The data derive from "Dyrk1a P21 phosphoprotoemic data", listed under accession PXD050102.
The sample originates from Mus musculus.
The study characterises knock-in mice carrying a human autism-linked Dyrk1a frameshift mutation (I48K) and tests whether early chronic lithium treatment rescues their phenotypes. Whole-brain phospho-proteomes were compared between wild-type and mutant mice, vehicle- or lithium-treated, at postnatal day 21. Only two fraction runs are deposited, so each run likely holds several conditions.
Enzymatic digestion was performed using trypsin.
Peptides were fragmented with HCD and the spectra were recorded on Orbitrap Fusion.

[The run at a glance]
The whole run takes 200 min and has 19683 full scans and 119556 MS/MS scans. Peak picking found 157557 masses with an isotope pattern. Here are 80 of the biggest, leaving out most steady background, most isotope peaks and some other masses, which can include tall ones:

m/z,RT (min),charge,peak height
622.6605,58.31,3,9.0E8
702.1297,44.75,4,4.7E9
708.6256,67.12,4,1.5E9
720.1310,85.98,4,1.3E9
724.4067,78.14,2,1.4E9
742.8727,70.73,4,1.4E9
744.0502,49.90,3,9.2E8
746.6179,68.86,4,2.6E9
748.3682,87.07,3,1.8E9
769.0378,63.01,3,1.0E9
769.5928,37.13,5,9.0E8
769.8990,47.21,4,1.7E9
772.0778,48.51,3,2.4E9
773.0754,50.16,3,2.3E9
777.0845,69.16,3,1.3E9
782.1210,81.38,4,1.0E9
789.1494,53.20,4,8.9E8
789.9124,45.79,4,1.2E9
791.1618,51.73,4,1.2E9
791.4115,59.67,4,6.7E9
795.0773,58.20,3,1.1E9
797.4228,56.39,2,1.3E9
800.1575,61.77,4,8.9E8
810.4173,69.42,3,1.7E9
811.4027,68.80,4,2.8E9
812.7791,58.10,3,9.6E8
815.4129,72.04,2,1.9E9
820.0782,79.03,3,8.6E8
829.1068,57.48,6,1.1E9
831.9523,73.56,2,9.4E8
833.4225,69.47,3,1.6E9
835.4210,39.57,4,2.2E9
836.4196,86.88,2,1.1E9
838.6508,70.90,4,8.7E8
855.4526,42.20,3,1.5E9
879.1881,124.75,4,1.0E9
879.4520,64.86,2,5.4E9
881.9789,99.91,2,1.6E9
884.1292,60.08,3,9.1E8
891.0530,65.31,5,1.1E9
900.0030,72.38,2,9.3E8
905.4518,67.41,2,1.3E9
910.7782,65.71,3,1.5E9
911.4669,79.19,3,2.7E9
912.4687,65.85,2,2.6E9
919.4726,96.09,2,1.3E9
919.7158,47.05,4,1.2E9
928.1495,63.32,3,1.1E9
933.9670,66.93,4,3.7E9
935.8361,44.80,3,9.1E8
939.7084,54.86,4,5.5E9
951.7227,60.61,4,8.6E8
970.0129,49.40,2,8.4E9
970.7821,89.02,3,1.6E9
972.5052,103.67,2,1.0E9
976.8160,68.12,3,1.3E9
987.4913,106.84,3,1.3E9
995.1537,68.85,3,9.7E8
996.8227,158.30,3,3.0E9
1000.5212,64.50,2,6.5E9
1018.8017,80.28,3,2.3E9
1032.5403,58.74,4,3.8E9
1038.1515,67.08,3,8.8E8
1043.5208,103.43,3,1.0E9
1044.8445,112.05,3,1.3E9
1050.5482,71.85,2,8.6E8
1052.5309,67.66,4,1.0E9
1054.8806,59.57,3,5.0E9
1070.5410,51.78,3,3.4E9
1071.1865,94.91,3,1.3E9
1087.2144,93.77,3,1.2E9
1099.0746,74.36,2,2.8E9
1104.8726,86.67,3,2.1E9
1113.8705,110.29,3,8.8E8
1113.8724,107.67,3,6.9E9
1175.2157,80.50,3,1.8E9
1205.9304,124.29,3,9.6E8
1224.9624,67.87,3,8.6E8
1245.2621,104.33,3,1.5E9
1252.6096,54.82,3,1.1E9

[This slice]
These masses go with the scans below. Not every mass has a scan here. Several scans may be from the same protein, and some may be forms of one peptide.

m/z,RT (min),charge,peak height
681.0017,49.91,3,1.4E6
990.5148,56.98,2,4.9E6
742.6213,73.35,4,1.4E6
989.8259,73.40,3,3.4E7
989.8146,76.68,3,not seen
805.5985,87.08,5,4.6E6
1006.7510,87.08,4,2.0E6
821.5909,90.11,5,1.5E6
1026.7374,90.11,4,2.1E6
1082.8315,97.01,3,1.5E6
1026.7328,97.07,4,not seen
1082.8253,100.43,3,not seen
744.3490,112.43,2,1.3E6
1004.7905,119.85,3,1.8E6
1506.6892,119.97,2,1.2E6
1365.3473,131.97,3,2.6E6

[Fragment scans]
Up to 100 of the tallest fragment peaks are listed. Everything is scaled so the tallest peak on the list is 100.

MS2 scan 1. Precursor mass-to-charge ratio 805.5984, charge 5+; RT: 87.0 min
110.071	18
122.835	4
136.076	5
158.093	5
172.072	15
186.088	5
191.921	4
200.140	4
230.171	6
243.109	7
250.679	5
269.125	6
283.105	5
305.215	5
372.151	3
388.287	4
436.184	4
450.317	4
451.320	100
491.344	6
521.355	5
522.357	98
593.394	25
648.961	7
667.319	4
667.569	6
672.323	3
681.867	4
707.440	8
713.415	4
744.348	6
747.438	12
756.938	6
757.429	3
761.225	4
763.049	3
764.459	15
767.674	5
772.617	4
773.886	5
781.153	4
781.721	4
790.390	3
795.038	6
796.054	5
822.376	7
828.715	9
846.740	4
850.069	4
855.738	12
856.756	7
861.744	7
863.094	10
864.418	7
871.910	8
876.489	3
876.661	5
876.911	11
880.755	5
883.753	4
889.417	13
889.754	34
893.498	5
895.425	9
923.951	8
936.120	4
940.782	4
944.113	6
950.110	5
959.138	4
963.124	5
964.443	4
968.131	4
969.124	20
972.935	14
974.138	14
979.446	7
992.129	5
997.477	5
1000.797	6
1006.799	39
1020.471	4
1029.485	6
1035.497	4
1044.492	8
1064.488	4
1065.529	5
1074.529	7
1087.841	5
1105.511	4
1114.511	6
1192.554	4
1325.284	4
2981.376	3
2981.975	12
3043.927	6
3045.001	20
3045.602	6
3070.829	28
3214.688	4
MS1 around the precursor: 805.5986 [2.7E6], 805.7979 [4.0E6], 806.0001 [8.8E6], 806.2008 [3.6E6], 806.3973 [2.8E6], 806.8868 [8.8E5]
Assignment: [TMTpro]-YSGHDDLIRS[Phospho]DVSDISTHTVTYGNIEGNAAK[TMTpro], 98%
From: Glutamate receptor ionotropic, NMDA 2B (Grin2b, Q01097)
Labelled peaks:
  451.320 y1 +K[TMTpro]
  522.357 y2 +A
  593.394 y3 +A
  707.440 y4 +N
  764.459 y5 +G
  893.498 y6 +E
  864.418 b5
  979.446 b6 +D
  822.376 b11++
  871.910 b12++ +V
  972.935 b14++ +SD
  648.961 b14+++
  1029.485 b15++ +I
  795.038 b18+++ +STH
  828.715 b19+++ +T
  861.744 b20+++ +V
  895.425 b21+++ +T
  1006.799 b24+++ +YGN
  1044.492 b25+++ +I
  747.438 y5-NH3
  1074.529 b7-H2O
  923.951 b14-H3PO4++
  1020.471 b15-H2O++
  1064.488 b16-NH3++
  1114.511 b17-H2O++
  158.093 int. NA-CO
  172.072 int. GN
  186.088 int. NA
  243.109 int. GNA
  372.151 int. EGNA
  436.184 int. TYGN
  110.071 imm. H
  136.076 imm. Y
  305.215 whole tag

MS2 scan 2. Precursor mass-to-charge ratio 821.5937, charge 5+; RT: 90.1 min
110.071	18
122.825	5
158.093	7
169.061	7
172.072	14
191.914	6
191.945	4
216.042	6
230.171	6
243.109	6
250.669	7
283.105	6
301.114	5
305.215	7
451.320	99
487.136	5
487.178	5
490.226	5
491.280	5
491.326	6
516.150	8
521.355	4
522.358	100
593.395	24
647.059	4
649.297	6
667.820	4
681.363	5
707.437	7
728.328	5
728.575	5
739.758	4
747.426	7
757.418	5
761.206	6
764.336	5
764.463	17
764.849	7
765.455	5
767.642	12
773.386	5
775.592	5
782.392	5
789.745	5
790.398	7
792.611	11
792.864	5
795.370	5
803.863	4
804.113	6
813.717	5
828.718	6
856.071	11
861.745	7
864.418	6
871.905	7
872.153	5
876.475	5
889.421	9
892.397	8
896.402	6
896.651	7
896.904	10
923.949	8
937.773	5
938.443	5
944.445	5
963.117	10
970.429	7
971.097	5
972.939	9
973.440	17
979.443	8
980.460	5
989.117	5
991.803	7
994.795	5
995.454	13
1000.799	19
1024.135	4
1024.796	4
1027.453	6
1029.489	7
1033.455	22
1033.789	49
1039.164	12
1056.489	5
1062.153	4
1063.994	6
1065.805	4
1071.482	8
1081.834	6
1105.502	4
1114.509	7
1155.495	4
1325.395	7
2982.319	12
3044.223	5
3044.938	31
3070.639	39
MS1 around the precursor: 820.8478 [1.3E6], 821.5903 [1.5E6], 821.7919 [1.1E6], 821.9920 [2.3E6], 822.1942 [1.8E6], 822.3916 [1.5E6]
Against scan 1, the neutral mass is about 79.98 Da heavier. The peaks in common include that scan's b12++, b14++, b15++, y1, y2, y3, y4 and y5. Shifted by that mass, divided by the ion's charge: scan 1's b24+++ to 1033.455.
Assignment: [TMTpro]-YSGHDDLIRS[Phospho]DVSDIS[Phospho]THTVTYGNIEGNAAK[TMTpro], 80%; alternatively [TMTpro]-YSGHDDLIRS[Phospho]DVSDIST[Phospho]HTVTYGNIEGNAAK[TMTpro], 5%; alternatively [TMTpro]-YSGHDDLIRSDVS[Phospho]DIS[Phospho]THTVTYGNIEGNAAK[TMTpro], 5%
Too few site-determining ions to place the modification firmly.
From: Glutamate receptor ionotropic, NMDA 2B (Grin2b, Q01097)
Labelled peaks (best match):
  451.320 y1 +K[TMTpro]
  522.358 y2 +A
  593.395 y3 +A
  707.437 y4 +N
  764.463 y5 +G
  864.418 b5
  979.443 b6 +D
  490.226 b6++
  681.363 b9++ +LIR
  871.905 b12++ +S[Phospho]DV
  972.939 b14++ +SD
  1029.489 b15++ +I
  1033.455 b24+++
  747.426 y5-NH3
  876.475 y6-NH3
  773.386 b11-H3PO4++
  923.949 b14-H3PO4++
  1063.994 b16-H3PO4++
  1114.509 b17-H3PO4++
  243.109 int. GNA
  283.105 int. EGN-H2O
  301.114 int. EGN
  110.071 imm. H
  305.215 whole tag
  973.440 b14++ isotope
  1033.789 b24+++ isotope

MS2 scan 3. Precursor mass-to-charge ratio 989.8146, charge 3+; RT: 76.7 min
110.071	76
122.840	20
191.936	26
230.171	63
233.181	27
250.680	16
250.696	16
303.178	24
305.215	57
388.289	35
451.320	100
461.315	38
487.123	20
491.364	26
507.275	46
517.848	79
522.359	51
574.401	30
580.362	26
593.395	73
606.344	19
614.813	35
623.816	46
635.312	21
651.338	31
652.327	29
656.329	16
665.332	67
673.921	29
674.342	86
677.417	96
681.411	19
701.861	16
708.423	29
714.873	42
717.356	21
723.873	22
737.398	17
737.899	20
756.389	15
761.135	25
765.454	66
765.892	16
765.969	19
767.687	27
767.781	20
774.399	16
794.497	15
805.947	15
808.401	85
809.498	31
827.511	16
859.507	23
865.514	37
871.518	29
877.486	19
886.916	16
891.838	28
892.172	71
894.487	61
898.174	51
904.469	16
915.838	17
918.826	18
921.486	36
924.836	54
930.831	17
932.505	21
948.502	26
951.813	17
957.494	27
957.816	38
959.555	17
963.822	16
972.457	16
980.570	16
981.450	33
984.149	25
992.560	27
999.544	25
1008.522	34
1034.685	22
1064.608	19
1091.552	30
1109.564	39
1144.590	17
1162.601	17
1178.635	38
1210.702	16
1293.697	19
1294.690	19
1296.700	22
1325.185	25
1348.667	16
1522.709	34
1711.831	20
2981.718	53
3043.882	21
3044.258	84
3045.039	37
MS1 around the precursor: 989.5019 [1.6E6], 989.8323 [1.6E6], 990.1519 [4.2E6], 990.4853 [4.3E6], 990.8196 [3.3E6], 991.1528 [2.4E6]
Relative to scan 1, this peptide measures about 1056.53 Da lighter. Recurring here: scan 1's y1, y2 and y3.
Assignment: [TMTpro]-SDVSDISTHTVTY[Phospho]GNIEGNAAK[TMTpro], 90%
From: Glutamate receptor ionotropic, NMDA 2B (Grin2b, Q01097)
Labelled peaks:
  451.320 y1 +K[TMTpro]
  522.359 y2 +A
  593.395 y3 +A
  507.275 b2 +[TMTpro]-SD
  606.344 b3 +V
  808.401 b5 +SD
  921.486 b6 +I
  1008.522 b7 +S
  1109.564 b8 +T
  623.816 b9++ +H
  674.342 b10++ +T
  723.873 b11++ +V
  774.399 b12++ +T
  981.450 b15++ +Y[Phospho]GN
  1091.552 b8-H2O
  614.813 b9-H2O++
  665.332 b10-H2O++
  714.873 b11-H2O++
  886.916 b13-H2O++
  984.149 precursor-NH3+++
  110.071 imm. H
  305.215 whole tag

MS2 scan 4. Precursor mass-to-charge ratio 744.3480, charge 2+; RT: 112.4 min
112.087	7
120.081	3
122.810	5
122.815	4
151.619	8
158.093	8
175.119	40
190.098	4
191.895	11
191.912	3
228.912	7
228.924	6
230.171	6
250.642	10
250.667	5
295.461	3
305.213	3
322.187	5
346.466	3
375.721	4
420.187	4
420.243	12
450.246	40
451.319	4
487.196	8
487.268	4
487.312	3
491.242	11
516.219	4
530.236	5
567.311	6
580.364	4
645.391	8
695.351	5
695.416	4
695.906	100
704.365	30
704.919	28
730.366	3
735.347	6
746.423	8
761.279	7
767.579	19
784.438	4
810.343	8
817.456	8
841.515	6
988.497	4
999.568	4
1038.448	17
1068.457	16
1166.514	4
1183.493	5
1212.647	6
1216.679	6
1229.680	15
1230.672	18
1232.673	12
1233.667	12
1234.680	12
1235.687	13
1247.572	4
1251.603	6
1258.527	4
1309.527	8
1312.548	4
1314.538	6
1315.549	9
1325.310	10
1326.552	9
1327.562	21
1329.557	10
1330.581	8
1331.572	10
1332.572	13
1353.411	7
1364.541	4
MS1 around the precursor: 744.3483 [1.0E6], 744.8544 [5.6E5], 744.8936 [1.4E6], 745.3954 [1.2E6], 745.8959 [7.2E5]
Assignment: [TMTpro]-DFY[Phospho]LDQFR, 99%
From: Glutamate receptor ionotropic, NMDA 2B (Grin2b, Q01097)
Labelled peaks:
  175.119 y1 +R
  322.187 y2 +F
  450.246 y3 +Q
  1068.457 y7
  420.243 b1 +[TMTpro]-D
  567.311 b2 +F
  810.343 b3 +Y[Phospho]
  1038.448 b5 +LD
  1166.514 b6 +Q
  158.093 y1-NH3
  695.351 precursor-H3PO4++
  735.347 precursor-H2O++
  112.087 imm. R-NH3
  120.081 imm. F
  305.213 whole tag

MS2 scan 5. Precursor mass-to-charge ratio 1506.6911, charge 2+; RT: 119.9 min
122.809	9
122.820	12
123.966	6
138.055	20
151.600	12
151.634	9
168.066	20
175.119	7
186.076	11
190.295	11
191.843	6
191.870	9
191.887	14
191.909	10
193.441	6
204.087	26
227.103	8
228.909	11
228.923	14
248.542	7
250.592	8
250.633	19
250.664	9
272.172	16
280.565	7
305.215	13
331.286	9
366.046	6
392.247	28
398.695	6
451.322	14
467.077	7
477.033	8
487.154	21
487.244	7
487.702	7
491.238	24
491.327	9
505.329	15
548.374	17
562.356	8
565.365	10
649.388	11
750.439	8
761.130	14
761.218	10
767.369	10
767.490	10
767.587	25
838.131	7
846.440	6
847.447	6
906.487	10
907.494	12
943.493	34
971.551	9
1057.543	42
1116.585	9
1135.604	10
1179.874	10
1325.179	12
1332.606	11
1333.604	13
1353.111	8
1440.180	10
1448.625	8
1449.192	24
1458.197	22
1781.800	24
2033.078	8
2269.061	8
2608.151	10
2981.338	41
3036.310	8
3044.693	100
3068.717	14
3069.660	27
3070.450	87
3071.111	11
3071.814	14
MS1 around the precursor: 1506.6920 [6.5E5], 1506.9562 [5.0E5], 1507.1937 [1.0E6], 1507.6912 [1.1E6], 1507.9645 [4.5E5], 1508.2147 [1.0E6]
Assignment: [TMTpro]-SIGSTS[Phospho]SIDGLYDC[Carbamidomethyl]DNPPFTTQPR, 50%; alternatively [TMTpro]-SIGSTSS[Phospho]IDGLYDC[Carbamidomethyl]DNPPFTTQPR, 35%; alternatively [TMTpro]-SIGSTSSIDGLY[Phospho]DC[Carbamidomethyl]DNPPFTTQPR, 5%
Too few site-determining ions to place the modification firmly.
From: Glutamate receptor ionotropic, NMDA 2B (Grin2b, Q01097)
Labelled peaks (best match):
  175.119 y1 +R
  272.172 y2 +P
  846.440 y7
  943.493 y8 +P
  1057.543 y9 +N
  1332.606 y11 +C[Carbamidomethyl]D
  392.247 b1 +[TMTpro]-S
  505.329 b2 +I
  562.356 b3 +G
  649.388 b4 +S
  750.439 b5 +T
  906.487 b7-H3PO4
  305.215 whole tag
  847.447 y7 isotope
  1333.604 y11 isotope

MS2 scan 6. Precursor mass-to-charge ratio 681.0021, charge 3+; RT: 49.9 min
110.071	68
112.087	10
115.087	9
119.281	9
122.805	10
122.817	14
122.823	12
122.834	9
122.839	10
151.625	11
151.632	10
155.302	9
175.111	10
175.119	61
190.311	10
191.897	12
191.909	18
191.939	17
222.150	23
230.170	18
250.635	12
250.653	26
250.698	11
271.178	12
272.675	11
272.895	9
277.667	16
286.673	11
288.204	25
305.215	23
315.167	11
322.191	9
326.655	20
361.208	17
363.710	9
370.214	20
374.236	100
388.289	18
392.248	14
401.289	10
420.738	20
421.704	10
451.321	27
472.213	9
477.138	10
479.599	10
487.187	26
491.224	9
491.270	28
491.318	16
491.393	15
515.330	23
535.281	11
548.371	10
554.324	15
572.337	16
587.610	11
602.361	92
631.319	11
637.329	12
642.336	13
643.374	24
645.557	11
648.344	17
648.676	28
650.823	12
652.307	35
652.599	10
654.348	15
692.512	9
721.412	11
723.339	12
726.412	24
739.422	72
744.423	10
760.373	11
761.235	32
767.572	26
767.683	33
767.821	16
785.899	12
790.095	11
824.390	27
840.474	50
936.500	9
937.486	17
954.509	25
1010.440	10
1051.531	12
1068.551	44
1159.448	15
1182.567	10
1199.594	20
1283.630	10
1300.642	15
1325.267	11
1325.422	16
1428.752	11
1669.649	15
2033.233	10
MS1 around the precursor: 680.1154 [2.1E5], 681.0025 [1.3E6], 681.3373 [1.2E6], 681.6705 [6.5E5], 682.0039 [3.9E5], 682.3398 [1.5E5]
Assignment: [TMTpro]-S[Phospho]PTATMNNTHSNILR, 99%
From: Glutamate receptor ionotropic, NMDA 2B (Grin2b, Q01097)
Labelled peaks:
  175.119 y1 +R
  288.204 y2 +L
  401.289 y3 +I
  515.330 y4 +N
  602.361 y5 +S
  739.422 y6 +H
  370.214 y6++
  840.474 y7 +T
  420.738 y7++
  954.509 y8 +N
  1068.551 y9 +N
  1199.594 y10 +M
  1300.642 y11 +T
  650.823 y11++
  472.213 b1 +[TMTpro]-S[Phospho]
  271.178 y2-NH3
  721.412 y6-H2O
  361.208 y6-H2O++
  936.500 y8-H2O
  937.486 y8-NH3
  1051.531 y9-NH3
  1182.567 y10-NH3
  572.337 b3-H3PO4
  652.307 b3-H2O
  643.374 b4-H3PO4
  723.339 b4-H2O
  744.423 b5-H3PO4
  824.390 b5-H2O
  648.344 precursor-H3PO4+++
  315.167 int. SNI
  110.071 imm. H
  112.087 imm. R-NH3
  305.215 whole tag
  648.676 precursor-H3PO4+++ isotope

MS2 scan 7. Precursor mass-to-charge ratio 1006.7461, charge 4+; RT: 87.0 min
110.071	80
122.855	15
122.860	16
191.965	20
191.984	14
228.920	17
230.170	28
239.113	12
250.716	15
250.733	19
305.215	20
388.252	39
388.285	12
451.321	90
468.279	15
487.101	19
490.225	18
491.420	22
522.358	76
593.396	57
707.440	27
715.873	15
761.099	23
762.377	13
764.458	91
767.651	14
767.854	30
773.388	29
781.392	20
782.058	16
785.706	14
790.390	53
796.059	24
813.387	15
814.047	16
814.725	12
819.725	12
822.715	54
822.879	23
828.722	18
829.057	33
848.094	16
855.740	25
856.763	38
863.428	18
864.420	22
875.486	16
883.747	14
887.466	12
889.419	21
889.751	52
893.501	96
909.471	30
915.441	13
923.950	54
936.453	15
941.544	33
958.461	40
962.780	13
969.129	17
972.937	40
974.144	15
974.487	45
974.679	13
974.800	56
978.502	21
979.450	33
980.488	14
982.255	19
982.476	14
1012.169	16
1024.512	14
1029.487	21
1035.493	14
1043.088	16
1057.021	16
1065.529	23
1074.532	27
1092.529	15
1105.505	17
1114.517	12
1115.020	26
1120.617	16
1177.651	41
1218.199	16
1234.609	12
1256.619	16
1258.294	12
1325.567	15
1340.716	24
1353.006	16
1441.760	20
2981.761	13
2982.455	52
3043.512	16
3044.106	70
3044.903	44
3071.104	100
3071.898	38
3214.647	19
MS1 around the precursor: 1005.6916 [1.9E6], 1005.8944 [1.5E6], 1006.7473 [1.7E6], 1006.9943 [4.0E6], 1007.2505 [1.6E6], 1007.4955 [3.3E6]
The same neutral mass as scan 1, in a different charge state and at about the same time. Shared peaks include that scan's b15++, b19+++, y1, y2, y3, y4, y5 and y6.
Assignment: [TMTpro]-YSGHDDLIRS[Phospho]DVSDISTHTVTYGNIEGNAAK[TMTpro], 99%
From: Glutamate receptor ionotropic, NMDA 2B (Grin2b, Q01097)
Labelled peaks:
  451.321 y1 +K[TMTpro]
  522.358 y2 +A
  593.396 y3 +A
  707.440 y4 +N
  764.458 y5 +G
  893.501 y6 +E
  1120.617 y8 +NI
  1177.651 y9 +G
  1340.716 y10 +Y
  1441.760 y11 +T
  468.279 b1 +[TMTpro]-Y
  864.420 b5
  979.450 b6 +D
  490.225 b6++
  1092.529 b7 +L
  972.937 b14++
  1029.487 b15++ +I
  828.722 b19+++
  875.486 y6-H2O
  1074.532 b7-H2O
  715.873 b10-H3PO4++
  773.388 b11-H3PO4++
  923.950 b14-H3PO4++
  980.488 b15-H3PO4++
  1114.517 b17-H2O++
  1115.020 b17-NH3++
  982.255 precursor-H3PO4++++
  110.071 imm. H
  305.215 whole tag
  829.057 b19+++ isotope

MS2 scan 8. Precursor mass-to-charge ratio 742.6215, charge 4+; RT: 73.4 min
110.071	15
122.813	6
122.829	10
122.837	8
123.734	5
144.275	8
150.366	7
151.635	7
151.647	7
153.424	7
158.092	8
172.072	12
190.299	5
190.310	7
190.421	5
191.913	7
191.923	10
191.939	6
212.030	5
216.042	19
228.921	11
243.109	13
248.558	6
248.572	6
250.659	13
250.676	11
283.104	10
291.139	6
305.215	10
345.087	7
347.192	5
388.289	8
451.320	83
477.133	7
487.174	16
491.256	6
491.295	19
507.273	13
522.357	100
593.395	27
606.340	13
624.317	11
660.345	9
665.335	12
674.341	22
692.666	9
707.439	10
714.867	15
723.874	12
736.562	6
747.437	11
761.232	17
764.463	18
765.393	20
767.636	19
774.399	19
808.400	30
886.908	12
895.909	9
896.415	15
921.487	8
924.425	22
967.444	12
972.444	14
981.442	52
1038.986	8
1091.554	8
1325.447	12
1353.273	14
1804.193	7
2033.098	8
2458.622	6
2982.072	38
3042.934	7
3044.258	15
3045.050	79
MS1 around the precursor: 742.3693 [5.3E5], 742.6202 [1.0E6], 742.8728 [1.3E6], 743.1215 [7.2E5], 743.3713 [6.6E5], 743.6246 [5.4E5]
The same neutral mass as scan 3, at another charge, but 3 min earlier. Shared peaks include that scan's b6, b10++, b11++, b12++, b15++, y1, y2 and y3.
Assignment: [TMTpro]-SDVSDISTHTVTY[Phospho]GNIEGNAAK[TMTpro], 75%; alternatively [TMTpro]-SDVSDIS[Phospho]THTVTYGNIEGNAAK[TMTpro], 10%
Too few site-determining ions to place the modification firmly.
From: Glutamate receptor ionotropic, NMDA 2B (Grin2b, Q01097)
Labelled peaks (best match):
  451.320 y1 +K[TMTpro]
  522.357 y2 +A
  593.395 y3 +A
  707.439 y4 +N
  764.463 y5 +G
  507.273 b2 +[TMTpro]-SD
  606.340 b3 +V
  808.400 b5 +SD
  921.487 b6 +I
  674.341 b10++
  723.874 b11++ +V
  774.399 b12++ +T
  895.909 b13++ +Y[Phospho]
  924.425 b14++ +G
  981.442 b15++ +N
  747.437 y5-NH3
  1091.554 b8-H2O
  665.335 b10-H2O++
  714.867 b11-H2O++
  765.393 b12-H2O++
  886.908 b13-H2O++
  972.444 b15-H2O++
  172.072 int. GN
  243.109 int. GNA
  345.087 int. TY[Phospho]
  110.071 imm. H
  216.042 imm. Y(ph)
  305.215 whole tag
  896.415 b13++ isotope

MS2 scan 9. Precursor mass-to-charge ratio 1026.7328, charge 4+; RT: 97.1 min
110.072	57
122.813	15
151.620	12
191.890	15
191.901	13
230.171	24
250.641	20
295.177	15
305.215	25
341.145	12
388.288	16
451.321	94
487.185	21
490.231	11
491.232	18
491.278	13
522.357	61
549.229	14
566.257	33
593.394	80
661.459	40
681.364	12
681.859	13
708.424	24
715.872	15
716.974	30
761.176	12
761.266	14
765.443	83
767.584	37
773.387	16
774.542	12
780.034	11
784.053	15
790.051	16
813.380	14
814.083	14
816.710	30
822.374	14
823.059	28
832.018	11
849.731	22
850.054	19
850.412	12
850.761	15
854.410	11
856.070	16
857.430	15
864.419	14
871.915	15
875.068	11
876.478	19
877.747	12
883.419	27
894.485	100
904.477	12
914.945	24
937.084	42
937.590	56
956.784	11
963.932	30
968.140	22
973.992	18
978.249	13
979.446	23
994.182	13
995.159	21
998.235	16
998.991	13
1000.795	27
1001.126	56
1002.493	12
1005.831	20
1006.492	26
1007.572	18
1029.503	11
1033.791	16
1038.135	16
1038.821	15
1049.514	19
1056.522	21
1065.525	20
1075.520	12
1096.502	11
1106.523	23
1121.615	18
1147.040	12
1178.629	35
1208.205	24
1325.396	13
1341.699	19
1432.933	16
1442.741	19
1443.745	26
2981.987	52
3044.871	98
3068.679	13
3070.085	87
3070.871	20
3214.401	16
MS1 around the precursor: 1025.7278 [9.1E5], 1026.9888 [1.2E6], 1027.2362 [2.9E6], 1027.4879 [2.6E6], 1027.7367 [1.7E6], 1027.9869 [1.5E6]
Relative to scan 1, this peptide measures about 79.95 Da heavier. Shared peaks include that scan's b5, b6, b11++, b12++, y1, y2 and y3.
Assignment: [TMTpro]-YSGHDDLIRS[Phospho]DVS[Phospho]DISTHTVTYGNIEGNAAK[TMTpro], 80%
From: Glutamate receptor ionotropic, NMDA 2B (Grin2b, Q01097), if the peptide is right
Labelled peaks:
  451.321 y1 +K[TMTpro]
  522.357 y2 +A
  593.394 y3 +A
  864.419 b5
  979.446 b6 +D
  490.231 b6++
  681.364 b9++ +LIR
  822.374 b11++ +S[Phospho]D
  871.915 b12++ +V
  876.478 y6-NH3
  715.872 b10-H3PO4++
  773.387 b11-H3PO4++
  963.932 b14-H3PO4++
  110.072 imm. H
  305.215 whole tag
  681.859 b9++ isotope

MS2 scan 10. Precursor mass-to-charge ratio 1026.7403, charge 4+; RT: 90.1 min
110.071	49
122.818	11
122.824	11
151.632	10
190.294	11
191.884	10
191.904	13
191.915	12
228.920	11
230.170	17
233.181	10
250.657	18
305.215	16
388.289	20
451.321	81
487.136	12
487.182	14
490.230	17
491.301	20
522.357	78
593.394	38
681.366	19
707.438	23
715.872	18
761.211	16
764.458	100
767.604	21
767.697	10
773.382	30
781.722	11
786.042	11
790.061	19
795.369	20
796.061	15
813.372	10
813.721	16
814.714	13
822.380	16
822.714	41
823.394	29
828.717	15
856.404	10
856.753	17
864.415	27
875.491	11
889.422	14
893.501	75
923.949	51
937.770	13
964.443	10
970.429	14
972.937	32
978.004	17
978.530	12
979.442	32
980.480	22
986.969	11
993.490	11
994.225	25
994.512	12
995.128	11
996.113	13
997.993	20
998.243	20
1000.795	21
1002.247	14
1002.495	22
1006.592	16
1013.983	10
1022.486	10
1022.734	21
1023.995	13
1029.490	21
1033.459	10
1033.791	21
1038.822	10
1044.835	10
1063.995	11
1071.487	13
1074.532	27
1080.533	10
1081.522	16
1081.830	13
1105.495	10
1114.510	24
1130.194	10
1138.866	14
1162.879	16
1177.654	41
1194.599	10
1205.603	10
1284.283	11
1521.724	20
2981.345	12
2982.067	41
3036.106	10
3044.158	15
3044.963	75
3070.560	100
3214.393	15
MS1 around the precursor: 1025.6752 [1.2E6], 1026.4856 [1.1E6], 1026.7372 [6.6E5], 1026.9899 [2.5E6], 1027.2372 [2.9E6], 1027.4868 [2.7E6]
Assignment: [TMTpro]-YSGHDDLIRS[Phospho]DVSDISTHTVTY[Phospho]GNIEGNAAK[TMTpro], 40%; alternatively [TMTpro]-YSGHDDLIRS[Phospho]DVSDIS[Phospho]THTVTYGNIEGNAAK[TMTpro], 35%; alternatively [TMTpro]-YSGHDDLIRS[Phospho]DVSDISTHT[Phospho]VTYGNIEGNAAK[TMTpro], 10%; alternatively [TMTpro]-YSGHDDLIRS[Phospho]DVSDISTHTVT[Phospho]YGNIEGNAAK[TMTpro], 5%
Too few site-determining ions to place the modification firmly.
From: Glutamate receptor ionotropic, NMDA 2B (Grin2b, Q01097)
Labelled peaks (best match):
  451.321 y1 +K[TMTpro]
  522.357 y2 +A
  593.394 y3 +A
  707.438 y4 +N
  764.458 y5 +G
  893.501 y6 +E
  1006.592 y7 +I
  1177.654 y9 +GN
  1521.724 y11 +TY[Phospho]
  980.480 y15++
  1023.995 y16++ +S
  1080.533 y17++ +I
  864.415 b5
  979.442 b6 +D
  490.230 b6++
  1205.603 b8 +LI
  681.366 b9++ +R
  822.380 b11++ +S[Phospho]D
  972.937 b14++ +VSD
  1029.490 b15++ +I
  828.717 b19+++
  1033.459 b24+++
  875.491 y6-H2O
  1074.532 b7-H2O
  715.872 b10-H3PO4++
  773.382 b11-H3PO4++
  813.372 b11-H2O++
  923.949 b14-H3PO4++
  1063.995 b16-H2O++
  1114.510 b17-H2O++
  1002.247 precursor-H3PO4++++
  1022.486 precursor-NH3++++
  110.071 imm. H
  305.215 whole tag
  1002.495 precursor-H3PO4++++ isotope
  1022.734 precursor-NH3++++ isotope
  1033.791 b24+++ isotope

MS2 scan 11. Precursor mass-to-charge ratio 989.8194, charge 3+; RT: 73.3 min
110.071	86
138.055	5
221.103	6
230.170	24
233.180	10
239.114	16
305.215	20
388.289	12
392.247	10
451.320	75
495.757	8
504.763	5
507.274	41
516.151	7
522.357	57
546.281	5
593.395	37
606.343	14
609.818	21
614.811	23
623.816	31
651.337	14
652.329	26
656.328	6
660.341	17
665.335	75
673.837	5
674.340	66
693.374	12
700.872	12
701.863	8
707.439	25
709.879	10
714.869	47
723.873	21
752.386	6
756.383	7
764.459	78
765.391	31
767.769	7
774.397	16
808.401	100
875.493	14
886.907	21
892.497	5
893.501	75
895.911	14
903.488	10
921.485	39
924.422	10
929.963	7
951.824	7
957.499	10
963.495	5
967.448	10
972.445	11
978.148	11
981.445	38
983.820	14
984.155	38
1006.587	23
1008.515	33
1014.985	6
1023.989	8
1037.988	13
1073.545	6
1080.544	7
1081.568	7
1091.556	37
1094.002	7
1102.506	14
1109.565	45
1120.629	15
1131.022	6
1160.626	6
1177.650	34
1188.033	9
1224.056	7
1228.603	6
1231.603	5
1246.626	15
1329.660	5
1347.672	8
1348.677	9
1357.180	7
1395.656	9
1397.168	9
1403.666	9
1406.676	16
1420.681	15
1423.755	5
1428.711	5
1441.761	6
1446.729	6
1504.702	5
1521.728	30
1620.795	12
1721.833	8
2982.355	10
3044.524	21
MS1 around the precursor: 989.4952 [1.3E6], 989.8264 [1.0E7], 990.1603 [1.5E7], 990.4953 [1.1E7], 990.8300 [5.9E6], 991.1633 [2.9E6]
The same precursor as scan 3, but 3 min earlier. Recurring here: that scan's b9++, b10++, b11++, b12++, b15++, y1, y2 and y3.
Assignment: [TMTpro]-SDVSDISTHTVTY[Phospho]GNIEGNAAK[TMTpro], 99%
From: Glutamate receptor ionotropic, NMDA 2B (Grin2b, Q01097)
Labelled peaks:
  451.320 y1 +K[TMTpro]
  522.357 y2 +A
  593.395 y3 +A
  707.439 y4 +N
  764.459 y5 +G
  893.501 y6 +E
  1006.587 y7 +I
  1120.629 y8 +N
  1177.650 y9 +G
  1420.681 y10 +Y[Phospho]
  1521.728 y11 +T
  1620.795 y12 +V
  1721.833 y13 +T
  929.963 y14++ +H
  1023.989 y16++ +ST
  1080.544 y17++ +I
  392.247 b1 +[TMTpro]-S
  507.274 b2 +D
  606.343 b3 +V
  693.374 b4 +S
  808.401 b5 +D
  921.485 b6 +I
  1008.515 b7 +S
  1109.565 b8 +T
  1246.626 b9 +H
  623.816 b9++
  1347.672 b10 +T
  674.340 b10++
  1446.729 b11 +V
  723.873 b11++
  774.397 b12++ +T
  895.911 b13++ +Y[Phospho]
  924.422 b14++ +G
  981.445 b15++ +N
  1037.988 b16++ +I
  1102.506 b17++ +E
  1131.022 b18++ +G
  1188.033 b19++ +N
  875.493 y6-H2O
  1160.626 y9-NH3
  1403.666 y10-NH3
  1504.702 y11-NH3
  1014.985 y16-H2O++
  1091.556 b8-H2O
  1228.603 b9-H2O
  614.811 b9-H2O++
  1329.660 b10-H2O
  665.335 b10-H2O++
  714.869 b11-H2O++
  765.391 b12-H2O++
  886.907 b13-H2O++
  972.445 b15-H2O++
  1094.002 b17-NH3++
  1081.568 a8
  983.820 precursor-H2O+++
  984.155 precursor-NH3+++
  221.103 int. TH-H2O
  239.114 int. TH
  516.151 int. TY[Phospho]GN
  110.071 imm. H
  305.215 whole tag
  1348.677 b10 isotope

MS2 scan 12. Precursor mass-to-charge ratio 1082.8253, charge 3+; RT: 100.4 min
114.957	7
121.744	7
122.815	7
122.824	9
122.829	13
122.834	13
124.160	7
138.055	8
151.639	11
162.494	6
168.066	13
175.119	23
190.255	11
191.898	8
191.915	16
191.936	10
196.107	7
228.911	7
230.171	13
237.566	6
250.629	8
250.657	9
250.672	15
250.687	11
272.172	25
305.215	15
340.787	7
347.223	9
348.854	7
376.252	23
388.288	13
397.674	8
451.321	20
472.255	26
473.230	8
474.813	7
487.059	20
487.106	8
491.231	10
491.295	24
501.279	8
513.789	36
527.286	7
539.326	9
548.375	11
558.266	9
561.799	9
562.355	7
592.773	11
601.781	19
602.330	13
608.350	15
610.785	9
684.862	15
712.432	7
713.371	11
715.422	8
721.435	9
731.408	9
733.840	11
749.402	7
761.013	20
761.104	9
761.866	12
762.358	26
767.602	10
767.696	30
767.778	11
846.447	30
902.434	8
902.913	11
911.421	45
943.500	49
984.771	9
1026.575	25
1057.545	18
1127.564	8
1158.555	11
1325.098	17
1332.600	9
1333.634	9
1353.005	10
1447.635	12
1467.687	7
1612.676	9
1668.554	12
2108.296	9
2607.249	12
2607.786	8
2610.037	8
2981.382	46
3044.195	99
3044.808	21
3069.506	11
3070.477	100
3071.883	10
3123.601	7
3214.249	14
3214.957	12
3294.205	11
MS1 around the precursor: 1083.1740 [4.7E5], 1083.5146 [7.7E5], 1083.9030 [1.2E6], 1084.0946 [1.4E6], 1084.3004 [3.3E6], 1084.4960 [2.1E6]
Assignment: [TMTpro]-PHS[Phospho]IGSTSSIDGLYDC[Carbamidomethyl]DNPPFTTQPR, 55%; alternatively [TMTpro]-PHSIGS[Phospho]TSSIDGLYDC[Carbamidomethyl]DNPPFTTQPR, 20%; alternatively [TMTpro]-PHSIGSTS[Phospho]SIDGLYDC[Carbamidomethyl]DNPPFTTQPR, 15%; alternatively [TMTpro]-PHSIGST[Phospho]SSIDGLYDC[Carbamidomethyl]DNPPFTTQPR, 10%
Too few site-determining ions to place the modification firmly.
From: Glutamate receptor ionotropic, NMDA 2B (Grin2b, Q01097)
Labelled peaks (best match):
  175.119 y1 +R
  272.172 y2 +P
  501.279 y4 +TQ
  602.330 y5 +T
  749.402 y6 +F
  846.447 y7 +P
  943.500 y8 +P
  472.255 y8++
  1057.545 y9 +N
  1332.600 y11 +C[Carbamidomethyl]D
  1447.635 y12 +D
  539.326 b2 +[TMTpro]-PH
  733.840 b11++
  762.358 b12++ +G
  608.350 b3-H3PO4
  721.435 b4-H3PO4
  473.230 b6-H2O++
  527.286 b8-H3PO4++
  610.785 b9-H2O++
  1333.634 b10-H2O
  684.862 b11-H3PO4++
  713.371 b12-H3PO4++
  305.215 whole tag

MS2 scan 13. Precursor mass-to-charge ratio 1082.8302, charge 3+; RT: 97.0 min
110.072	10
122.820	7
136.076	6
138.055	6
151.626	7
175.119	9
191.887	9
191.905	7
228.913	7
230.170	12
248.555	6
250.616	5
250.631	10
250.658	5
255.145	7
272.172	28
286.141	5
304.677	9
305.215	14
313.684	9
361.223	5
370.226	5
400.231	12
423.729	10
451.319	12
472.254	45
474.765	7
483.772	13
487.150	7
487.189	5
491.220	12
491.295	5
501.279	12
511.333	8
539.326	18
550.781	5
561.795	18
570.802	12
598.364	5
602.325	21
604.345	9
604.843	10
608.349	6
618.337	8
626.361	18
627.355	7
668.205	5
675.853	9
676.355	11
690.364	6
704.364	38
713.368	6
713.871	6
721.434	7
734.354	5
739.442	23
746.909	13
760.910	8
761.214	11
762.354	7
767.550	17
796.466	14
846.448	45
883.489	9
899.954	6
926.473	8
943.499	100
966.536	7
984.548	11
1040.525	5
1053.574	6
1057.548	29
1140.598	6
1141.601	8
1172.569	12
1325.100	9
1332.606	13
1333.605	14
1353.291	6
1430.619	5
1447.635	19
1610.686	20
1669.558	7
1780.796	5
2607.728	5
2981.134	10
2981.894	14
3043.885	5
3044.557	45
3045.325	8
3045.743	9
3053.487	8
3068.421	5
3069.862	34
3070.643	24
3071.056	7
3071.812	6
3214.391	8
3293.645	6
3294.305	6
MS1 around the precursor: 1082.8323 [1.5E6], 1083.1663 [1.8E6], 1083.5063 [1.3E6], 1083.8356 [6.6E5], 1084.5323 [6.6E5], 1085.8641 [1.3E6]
Assignment: [TMTpro]-PHSIGSTSS[Phospho]IDGLYDC[Carbamidomethyl]DNPPFTTQPR, 50%; alternatively [TMTpro]-PHSIGSTS[Phospho]SIDGLYDC[Carbamidomethyl]DNPPFTTQPR, 25%; alternatively [TMTpro]-PHSIGST[Phospho]SSIDGLYDC[Carbamidomethyl]DNPPFTTQPR, 20%
Too few site-determining ions to place the modification firmly.
From: Glutamate receptor ionotropic, NMDA 2B (Grin2b, Q01097)
Labelled peaks (best match):
  175.119 y1 +R
  272.172 y2 +P
  400.231 y3 +Q
  501.279 y4 +T
  602.325 y5 +T
  846.448 y7 +PF
  423.729 y7++
  943.499 y8 +P
  472.254 y8++
  1057.548 y9 +N
  1172.569 y10 +D
  1332.606 y11 +C[Carbamidomethyl]
  1447.635 y12 +D
  1610.686 y13 +Y
  1780.796 y15 +GL
  539.326 b2 +[TMTpro]-PH
  626.361 b3 +S
  313.684 b3++
  739.442 b4 +I
  370.226 b4++
  796.466 b5 +G
  883.489 b6 +S
  984.548 b7 +T
  762.354 b12++
  255.145 y2-NH3
  926.473 y8-NH3
  1040.525 y9-NH3
  1430.619 y12-NH3
  608.349 b3-H2O
  304.677 b3-H2O++
  721.434 b4-H2O
  361.223 b4-H2O++
  966.536 b7-H2O
  483.772 b7-H2O++
  1053.574 b8-H2O
  1140.598 b9-H3PO4
  570.802 b9-H3PO4++
  713.368 b12-H3PO4++
  511.333 a2
  598.364 a3
  286.141 int. IDG
  110.072 imm. H
  136.076 imm. Y
  305.215 whole tag
  713.871 b12-H3PO4++ isotope
  1141.601 b9-H3PO4 isotope
  1333.605 y11 isotope

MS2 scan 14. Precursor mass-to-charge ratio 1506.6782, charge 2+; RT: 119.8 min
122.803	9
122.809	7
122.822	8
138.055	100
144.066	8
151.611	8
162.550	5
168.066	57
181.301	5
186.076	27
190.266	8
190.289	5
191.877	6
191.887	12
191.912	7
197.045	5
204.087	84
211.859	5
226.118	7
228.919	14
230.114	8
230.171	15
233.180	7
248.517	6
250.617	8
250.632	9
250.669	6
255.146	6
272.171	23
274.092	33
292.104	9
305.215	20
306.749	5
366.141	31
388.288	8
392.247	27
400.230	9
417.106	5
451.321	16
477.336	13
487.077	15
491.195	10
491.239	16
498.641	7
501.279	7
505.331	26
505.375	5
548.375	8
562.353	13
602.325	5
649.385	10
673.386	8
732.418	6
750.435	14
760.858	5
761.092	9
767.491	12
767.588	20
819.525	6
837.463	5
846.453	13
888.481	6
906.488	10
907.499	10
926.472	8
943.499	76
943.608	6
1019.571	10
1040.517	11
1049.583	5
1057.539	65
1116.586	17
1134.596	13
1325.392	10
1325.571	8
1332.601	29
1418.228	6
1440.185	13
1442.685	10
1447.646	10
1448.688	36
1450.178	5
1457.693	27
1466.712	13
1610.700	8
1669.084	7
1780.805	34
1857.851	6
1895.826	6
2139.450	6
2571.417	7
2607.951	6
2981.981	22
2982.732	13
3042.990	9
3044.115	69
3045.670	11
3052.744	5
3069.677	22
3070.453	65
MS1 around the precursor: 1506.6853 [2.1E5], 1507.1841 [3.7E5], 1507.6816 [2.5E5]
Assignment: [TMTpro]-SIGSTSS[Phospho]IDGLYDC[Carbamidomethyl]DNPPFTTQPR, 90%; alternatively [TMTpro]-SIGSTS[Phospho]SIDGLYDC[Carbamidomethyl]DNPPFTTQPR, 5%
Too few site-determining ions to place the modification firmly.
From: Glutamate receptor ionotropic, NMDA 2B (Grin2b, Q01097)
Labelled peaks (best match):
  272.171 y2 +PR
  400.230 y3 +Q
  501.279 y4 +T
  602.325 y5 +T
  846.453 y7 +PF
  943.499 y8 +P
  1057.539 y9 +N
  1332.601 y11 +C[Carbamidomethyl]D
  1610.700 y13 +YD
  1780.805 y15 +GL
  1895.826 y16 +D
  392.247 b1 +[TMTpro]-S
  505.331 b2 +I
  562.353 b3 +G
  649.385 b4 +S
  750.435 b5 +T
  837.463 b6 +S
  255.146 y2-NH3
  926.472 y8-NH3
  1040.517 y9-NH3
  732.418 b5-H2O
  906.488 b7-H3PO4
  1019.571 b8-H3PO4
  1134.596 b9-H3PO4
  1857.851 b15-H3PO4
  477.336 a2
  1457.693 precursor-H3PO4++
  305.215 whole tag

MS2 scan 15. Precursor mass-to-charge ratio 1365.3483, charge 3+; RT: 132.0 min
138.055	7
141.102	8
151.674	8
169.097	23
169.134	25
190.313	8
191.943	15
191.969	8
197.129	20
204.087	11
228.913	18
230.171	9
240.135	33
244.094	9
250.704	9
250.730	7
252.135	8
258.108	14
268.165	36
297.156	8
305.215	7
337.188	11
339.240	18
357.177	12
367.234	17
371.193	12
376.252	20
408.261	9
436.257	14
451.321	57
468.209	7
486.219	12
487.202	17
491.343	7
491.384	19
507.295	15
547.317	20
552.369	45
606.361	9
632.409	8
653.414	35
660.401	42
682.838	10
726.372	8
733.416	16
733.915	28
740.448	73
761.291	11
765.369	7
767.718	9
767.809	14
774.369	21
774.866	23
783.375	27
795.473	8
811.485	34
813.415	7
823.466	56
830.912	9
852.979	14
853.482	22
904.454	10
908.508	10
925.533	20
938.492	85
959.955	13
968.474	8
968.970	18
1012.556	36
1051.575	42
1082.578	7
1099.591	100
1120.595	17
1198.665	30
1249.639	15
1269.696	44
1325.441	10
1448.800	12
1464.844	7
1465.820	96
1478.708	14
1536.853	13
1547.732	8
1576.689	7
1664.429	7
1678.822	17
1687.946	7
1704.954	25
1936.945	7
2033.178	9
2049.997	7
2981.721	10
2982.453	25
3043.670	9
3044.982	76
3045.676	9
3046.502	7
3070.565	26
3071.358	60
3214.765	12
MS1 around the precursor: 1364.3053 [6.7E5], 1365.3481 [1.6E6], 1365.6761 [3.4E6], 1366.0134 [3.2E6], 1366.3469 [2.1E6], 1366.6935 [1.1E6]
Assignment: [TMTpro]-AGNLYDIS[Phospho]EDNSLQELDQPAAPVAVSSNASTTK[TMTpro], 99%
From: Glutamate receptor ionotropic, NMDA 2B (Grin2b, Q01097)
Labelled peaks:
  451.321 y1 +K[TMTpro]
  552.369 y2 +T
  653.414 y3 +T
  740.448 y4 +S
  811.485 y5 +A
  925.533 y6 +N
  1012.556 y7 +S
  1099.591 y8 +S
  1198.665 y9 +V
  1269.696 y10 +A
  1465.820 y12 +PV
  733.416 y12++
  1536.853 y13 +A
  1704.954 y15 +PA
  852.979 y15++
  376.252 b1 +[TMTpro]-A
  547.317 b3 +GN
  660.401 b4 +L
  823.466 b5 +Y
  938.492 b6 +D
  1051.575 b7 +I
  1576.689 b11
  908.508 y6-NH3
  1082.578 y8-NH3
  1448.800 y12-NH3
  1120.595 b8-H3PO4
  1249.639 b9-H3PO4
  1478.708 b11-H3PO4
  1678.822 b13-H3PO4
  632.409 a4
  795.473 a5
  141.102 int. PA-CO
  169.097 int. PA
  169.134 int. PV-CO
  197.129 int. PV
  240.135 int. PAA
  244.094 int. DQ
  258.108 int. QE
  268.165 int. APV
  297.156 int. QPA
  337.188 int. PAAP
  357.177 int. LDQ
  367.234 int. PVAV
  371.193 int. LQE
  436.257 int. PAAPV
  486.219 int. QELD
  507.295 int. PAAPVA
  305.215 whole tag
  733.915 y12++ isotope
  853.482 y15++ isotope

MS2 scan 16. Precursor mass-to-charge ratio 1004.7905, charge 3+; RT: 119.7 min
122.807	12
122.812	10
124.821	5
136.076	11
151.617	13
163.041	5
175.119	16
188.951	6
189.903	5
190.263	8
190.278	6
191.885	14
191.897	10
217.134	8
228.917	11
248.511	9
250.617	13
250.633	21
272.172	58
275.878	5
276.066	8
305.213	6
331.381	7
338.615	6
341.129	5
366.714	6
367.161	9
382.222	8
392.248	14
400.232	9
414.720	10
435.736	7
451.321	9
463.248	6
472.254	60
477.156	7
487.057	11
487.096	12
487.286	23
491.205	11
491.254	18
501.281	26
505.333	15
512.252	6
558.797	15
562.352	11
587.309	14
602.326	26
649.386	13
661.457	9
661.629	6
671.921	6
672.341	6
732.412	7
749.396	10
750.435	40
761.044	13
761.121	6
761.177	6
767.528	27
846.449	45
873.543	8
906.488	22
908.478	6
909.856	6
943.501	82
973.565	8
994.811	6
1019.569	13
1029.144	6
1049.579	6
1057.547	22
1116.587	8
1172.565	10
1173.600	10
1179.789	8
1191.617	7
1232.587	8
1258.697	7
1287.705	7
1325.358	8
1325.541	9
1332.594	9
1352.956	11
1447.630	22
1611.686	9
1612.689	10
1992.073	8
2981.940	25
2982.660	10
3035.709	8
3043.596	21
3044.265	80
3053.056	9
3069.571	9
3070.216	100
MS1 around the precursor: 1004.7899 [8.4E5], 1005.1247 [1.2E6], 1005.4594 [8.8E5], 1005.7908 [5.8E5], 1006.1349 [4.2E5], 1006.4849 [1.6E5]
The same neutral mass as scan 14, in a different charge state and at about the same time. A modification may sit on another residue here, which would move the fragments between the two sites. Recurring here: scan 14's y2, y3, y4, y5, y7, y8, y9 and y11.
Assignment: [TMTpro]-SIGSTS[Phospho]SIDGLYDC[Carbamidomethyl]DNPPFTTQPR, 55%; alternatively [TMTpro]-SIGSTSS[Phospho]IDGLYDC[Carbamidomethyl]DNPPFTTQPR, 35%; alternatively [TMTpro]-SIGST[Phospho]SSIDGLYDC[Carbamidomethyl]DNPPFTTQPR, 5%
Too few site-determining ions to place the modification firmly.
From: Glutamate receptor ionotropic, NMDA 2B (Grin2b, Q01097)
Labelled peaks (best match):
  175.119 y1 +R
  272.172 y2 +P
  400.232 y3 +Q
  501.281 y4 +T
  602.326 y5 +T
  749.396 y6 +F
  846.449 y7 +P
  943.501 y8 +P
  472.254 y8++
  1057.547 y9 +N
  1172.565 y10 +D
  1332.594 y11 +C[Carbamidomethyl]
  1447.630 y12 +D
  392.248 b1 +[TMTpro]-S
  505.333 b2 +I
  562.352 b3 +G
  649.386 b4 +S
  750.435 b5 +T
  1232.587 b9
  382.222 y3-H2O
  414.720 y7-H2O++
  463.248 y8-H2O++
  906.488 b7-H3PO4
  1019.569 b8-H3PO4
  1191.617 b10-H3PO4
  276.066 int. DC[Carbamidomethyl]
  672.341 int. PPFTTQ
  136.076 imm. Y
  305.213 whole tag

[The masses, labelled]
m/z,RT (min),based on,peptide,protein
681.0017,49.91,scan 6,[TMTpro]-S[Phospho]PTATMNNTHSNILR,Grin2b
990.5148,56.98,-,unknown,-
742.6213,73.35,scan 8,[TMTpro]-SDVSDISTHTVTY[Phospho]GNIEGNAAK[TMTpro] (site uncertain),Grin2b
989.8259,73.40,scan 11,[TMTpro]-SDVSDISTHTVTY[Phospho]GNIEGNAAK[TMTpro],Grin2b
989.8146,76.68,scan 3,[TMTpro]-SDVSDISTHTVTY[Phospho]GNIEGNAAK[TMTpro],Grin2b
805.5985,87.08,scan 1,[TMTpro]-YSGHDDLIRS[Phospho]DVSDISTHTVTYGNIEGNAAK[TMTpro],Grin2b
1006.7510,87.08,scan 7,[TMTpro]-YSGHDDLIRS[Phospho]DVSDISTHTVTYGNIEGNAAK[TMTpro],Grin2b
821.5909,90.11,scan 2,[TMTpro]-YSGHDDLIRS[Phospho]DVSDIS[Phospho]THTVTYGNIEGNAAK[TMTpro] (site uncertain),Grin2b
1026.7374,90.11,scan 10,[TMTpro]-YSGHDDLIRS[Phospho]DVSDISTHTVTY[Phospho]GNIEGNAAK[TMTpro] (site uncertain),Grin2b
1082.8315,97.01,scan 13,[TMTpro]-PHSIGSTSS[Phospho]IDGLYDC[Carbamidomethyl]DNPPFTTQPR (site uncertain),Grin2b
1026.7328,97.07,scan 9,[TMTpro]-YSGHDDLIRS[Phospho]DVS[Phospho]DISTHTVTYGNIEGNAAK[TMTpro] (uncertain),"Grin2b, if the peptide is right"
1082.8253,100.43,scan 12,[TMTpro]-PHS[Phospho]IGSTSSIDGLYDC[Carbamidomethyl]DNPPFTTQPR (site uncertain),Grin2b
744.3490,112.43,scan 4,[TMTpro]-DFY[Phospho]LDQFR,Grin2b
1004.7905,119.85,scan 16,[TMTpro]-SIGSTS[Phospho]SIDGLYDC[Carbamidomethyl]DNPPFTTQPR (site uncertain),Grin2b
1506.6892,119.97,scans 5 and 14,[TMTpro]-SIGSTSS[Phospho]IDGLYDC[Carbamidomethyl]DNPPFTTQPR (site uncertain),Grin2b
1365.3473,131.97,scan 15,[TMTpro]-AGNLYDIS[Phospho]EDNSLQELDQPAAPVAVSSNASTTK[TMTpro],Grin2b

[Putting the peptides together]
- Scans 1, 2, 3, 4, 5, 6, 7, 8, 10, 11, 12, 13, 14, 15 and 16: 7 peptides of Glutamate receptor ionotropic, NMDA 2B (Grin2b, Q01097). These scans cover residues 886-900, 991-1016, 1049-1079, 1131-1138 and 1248-1280 of its 1482 residues. Scan 9 may belong here too.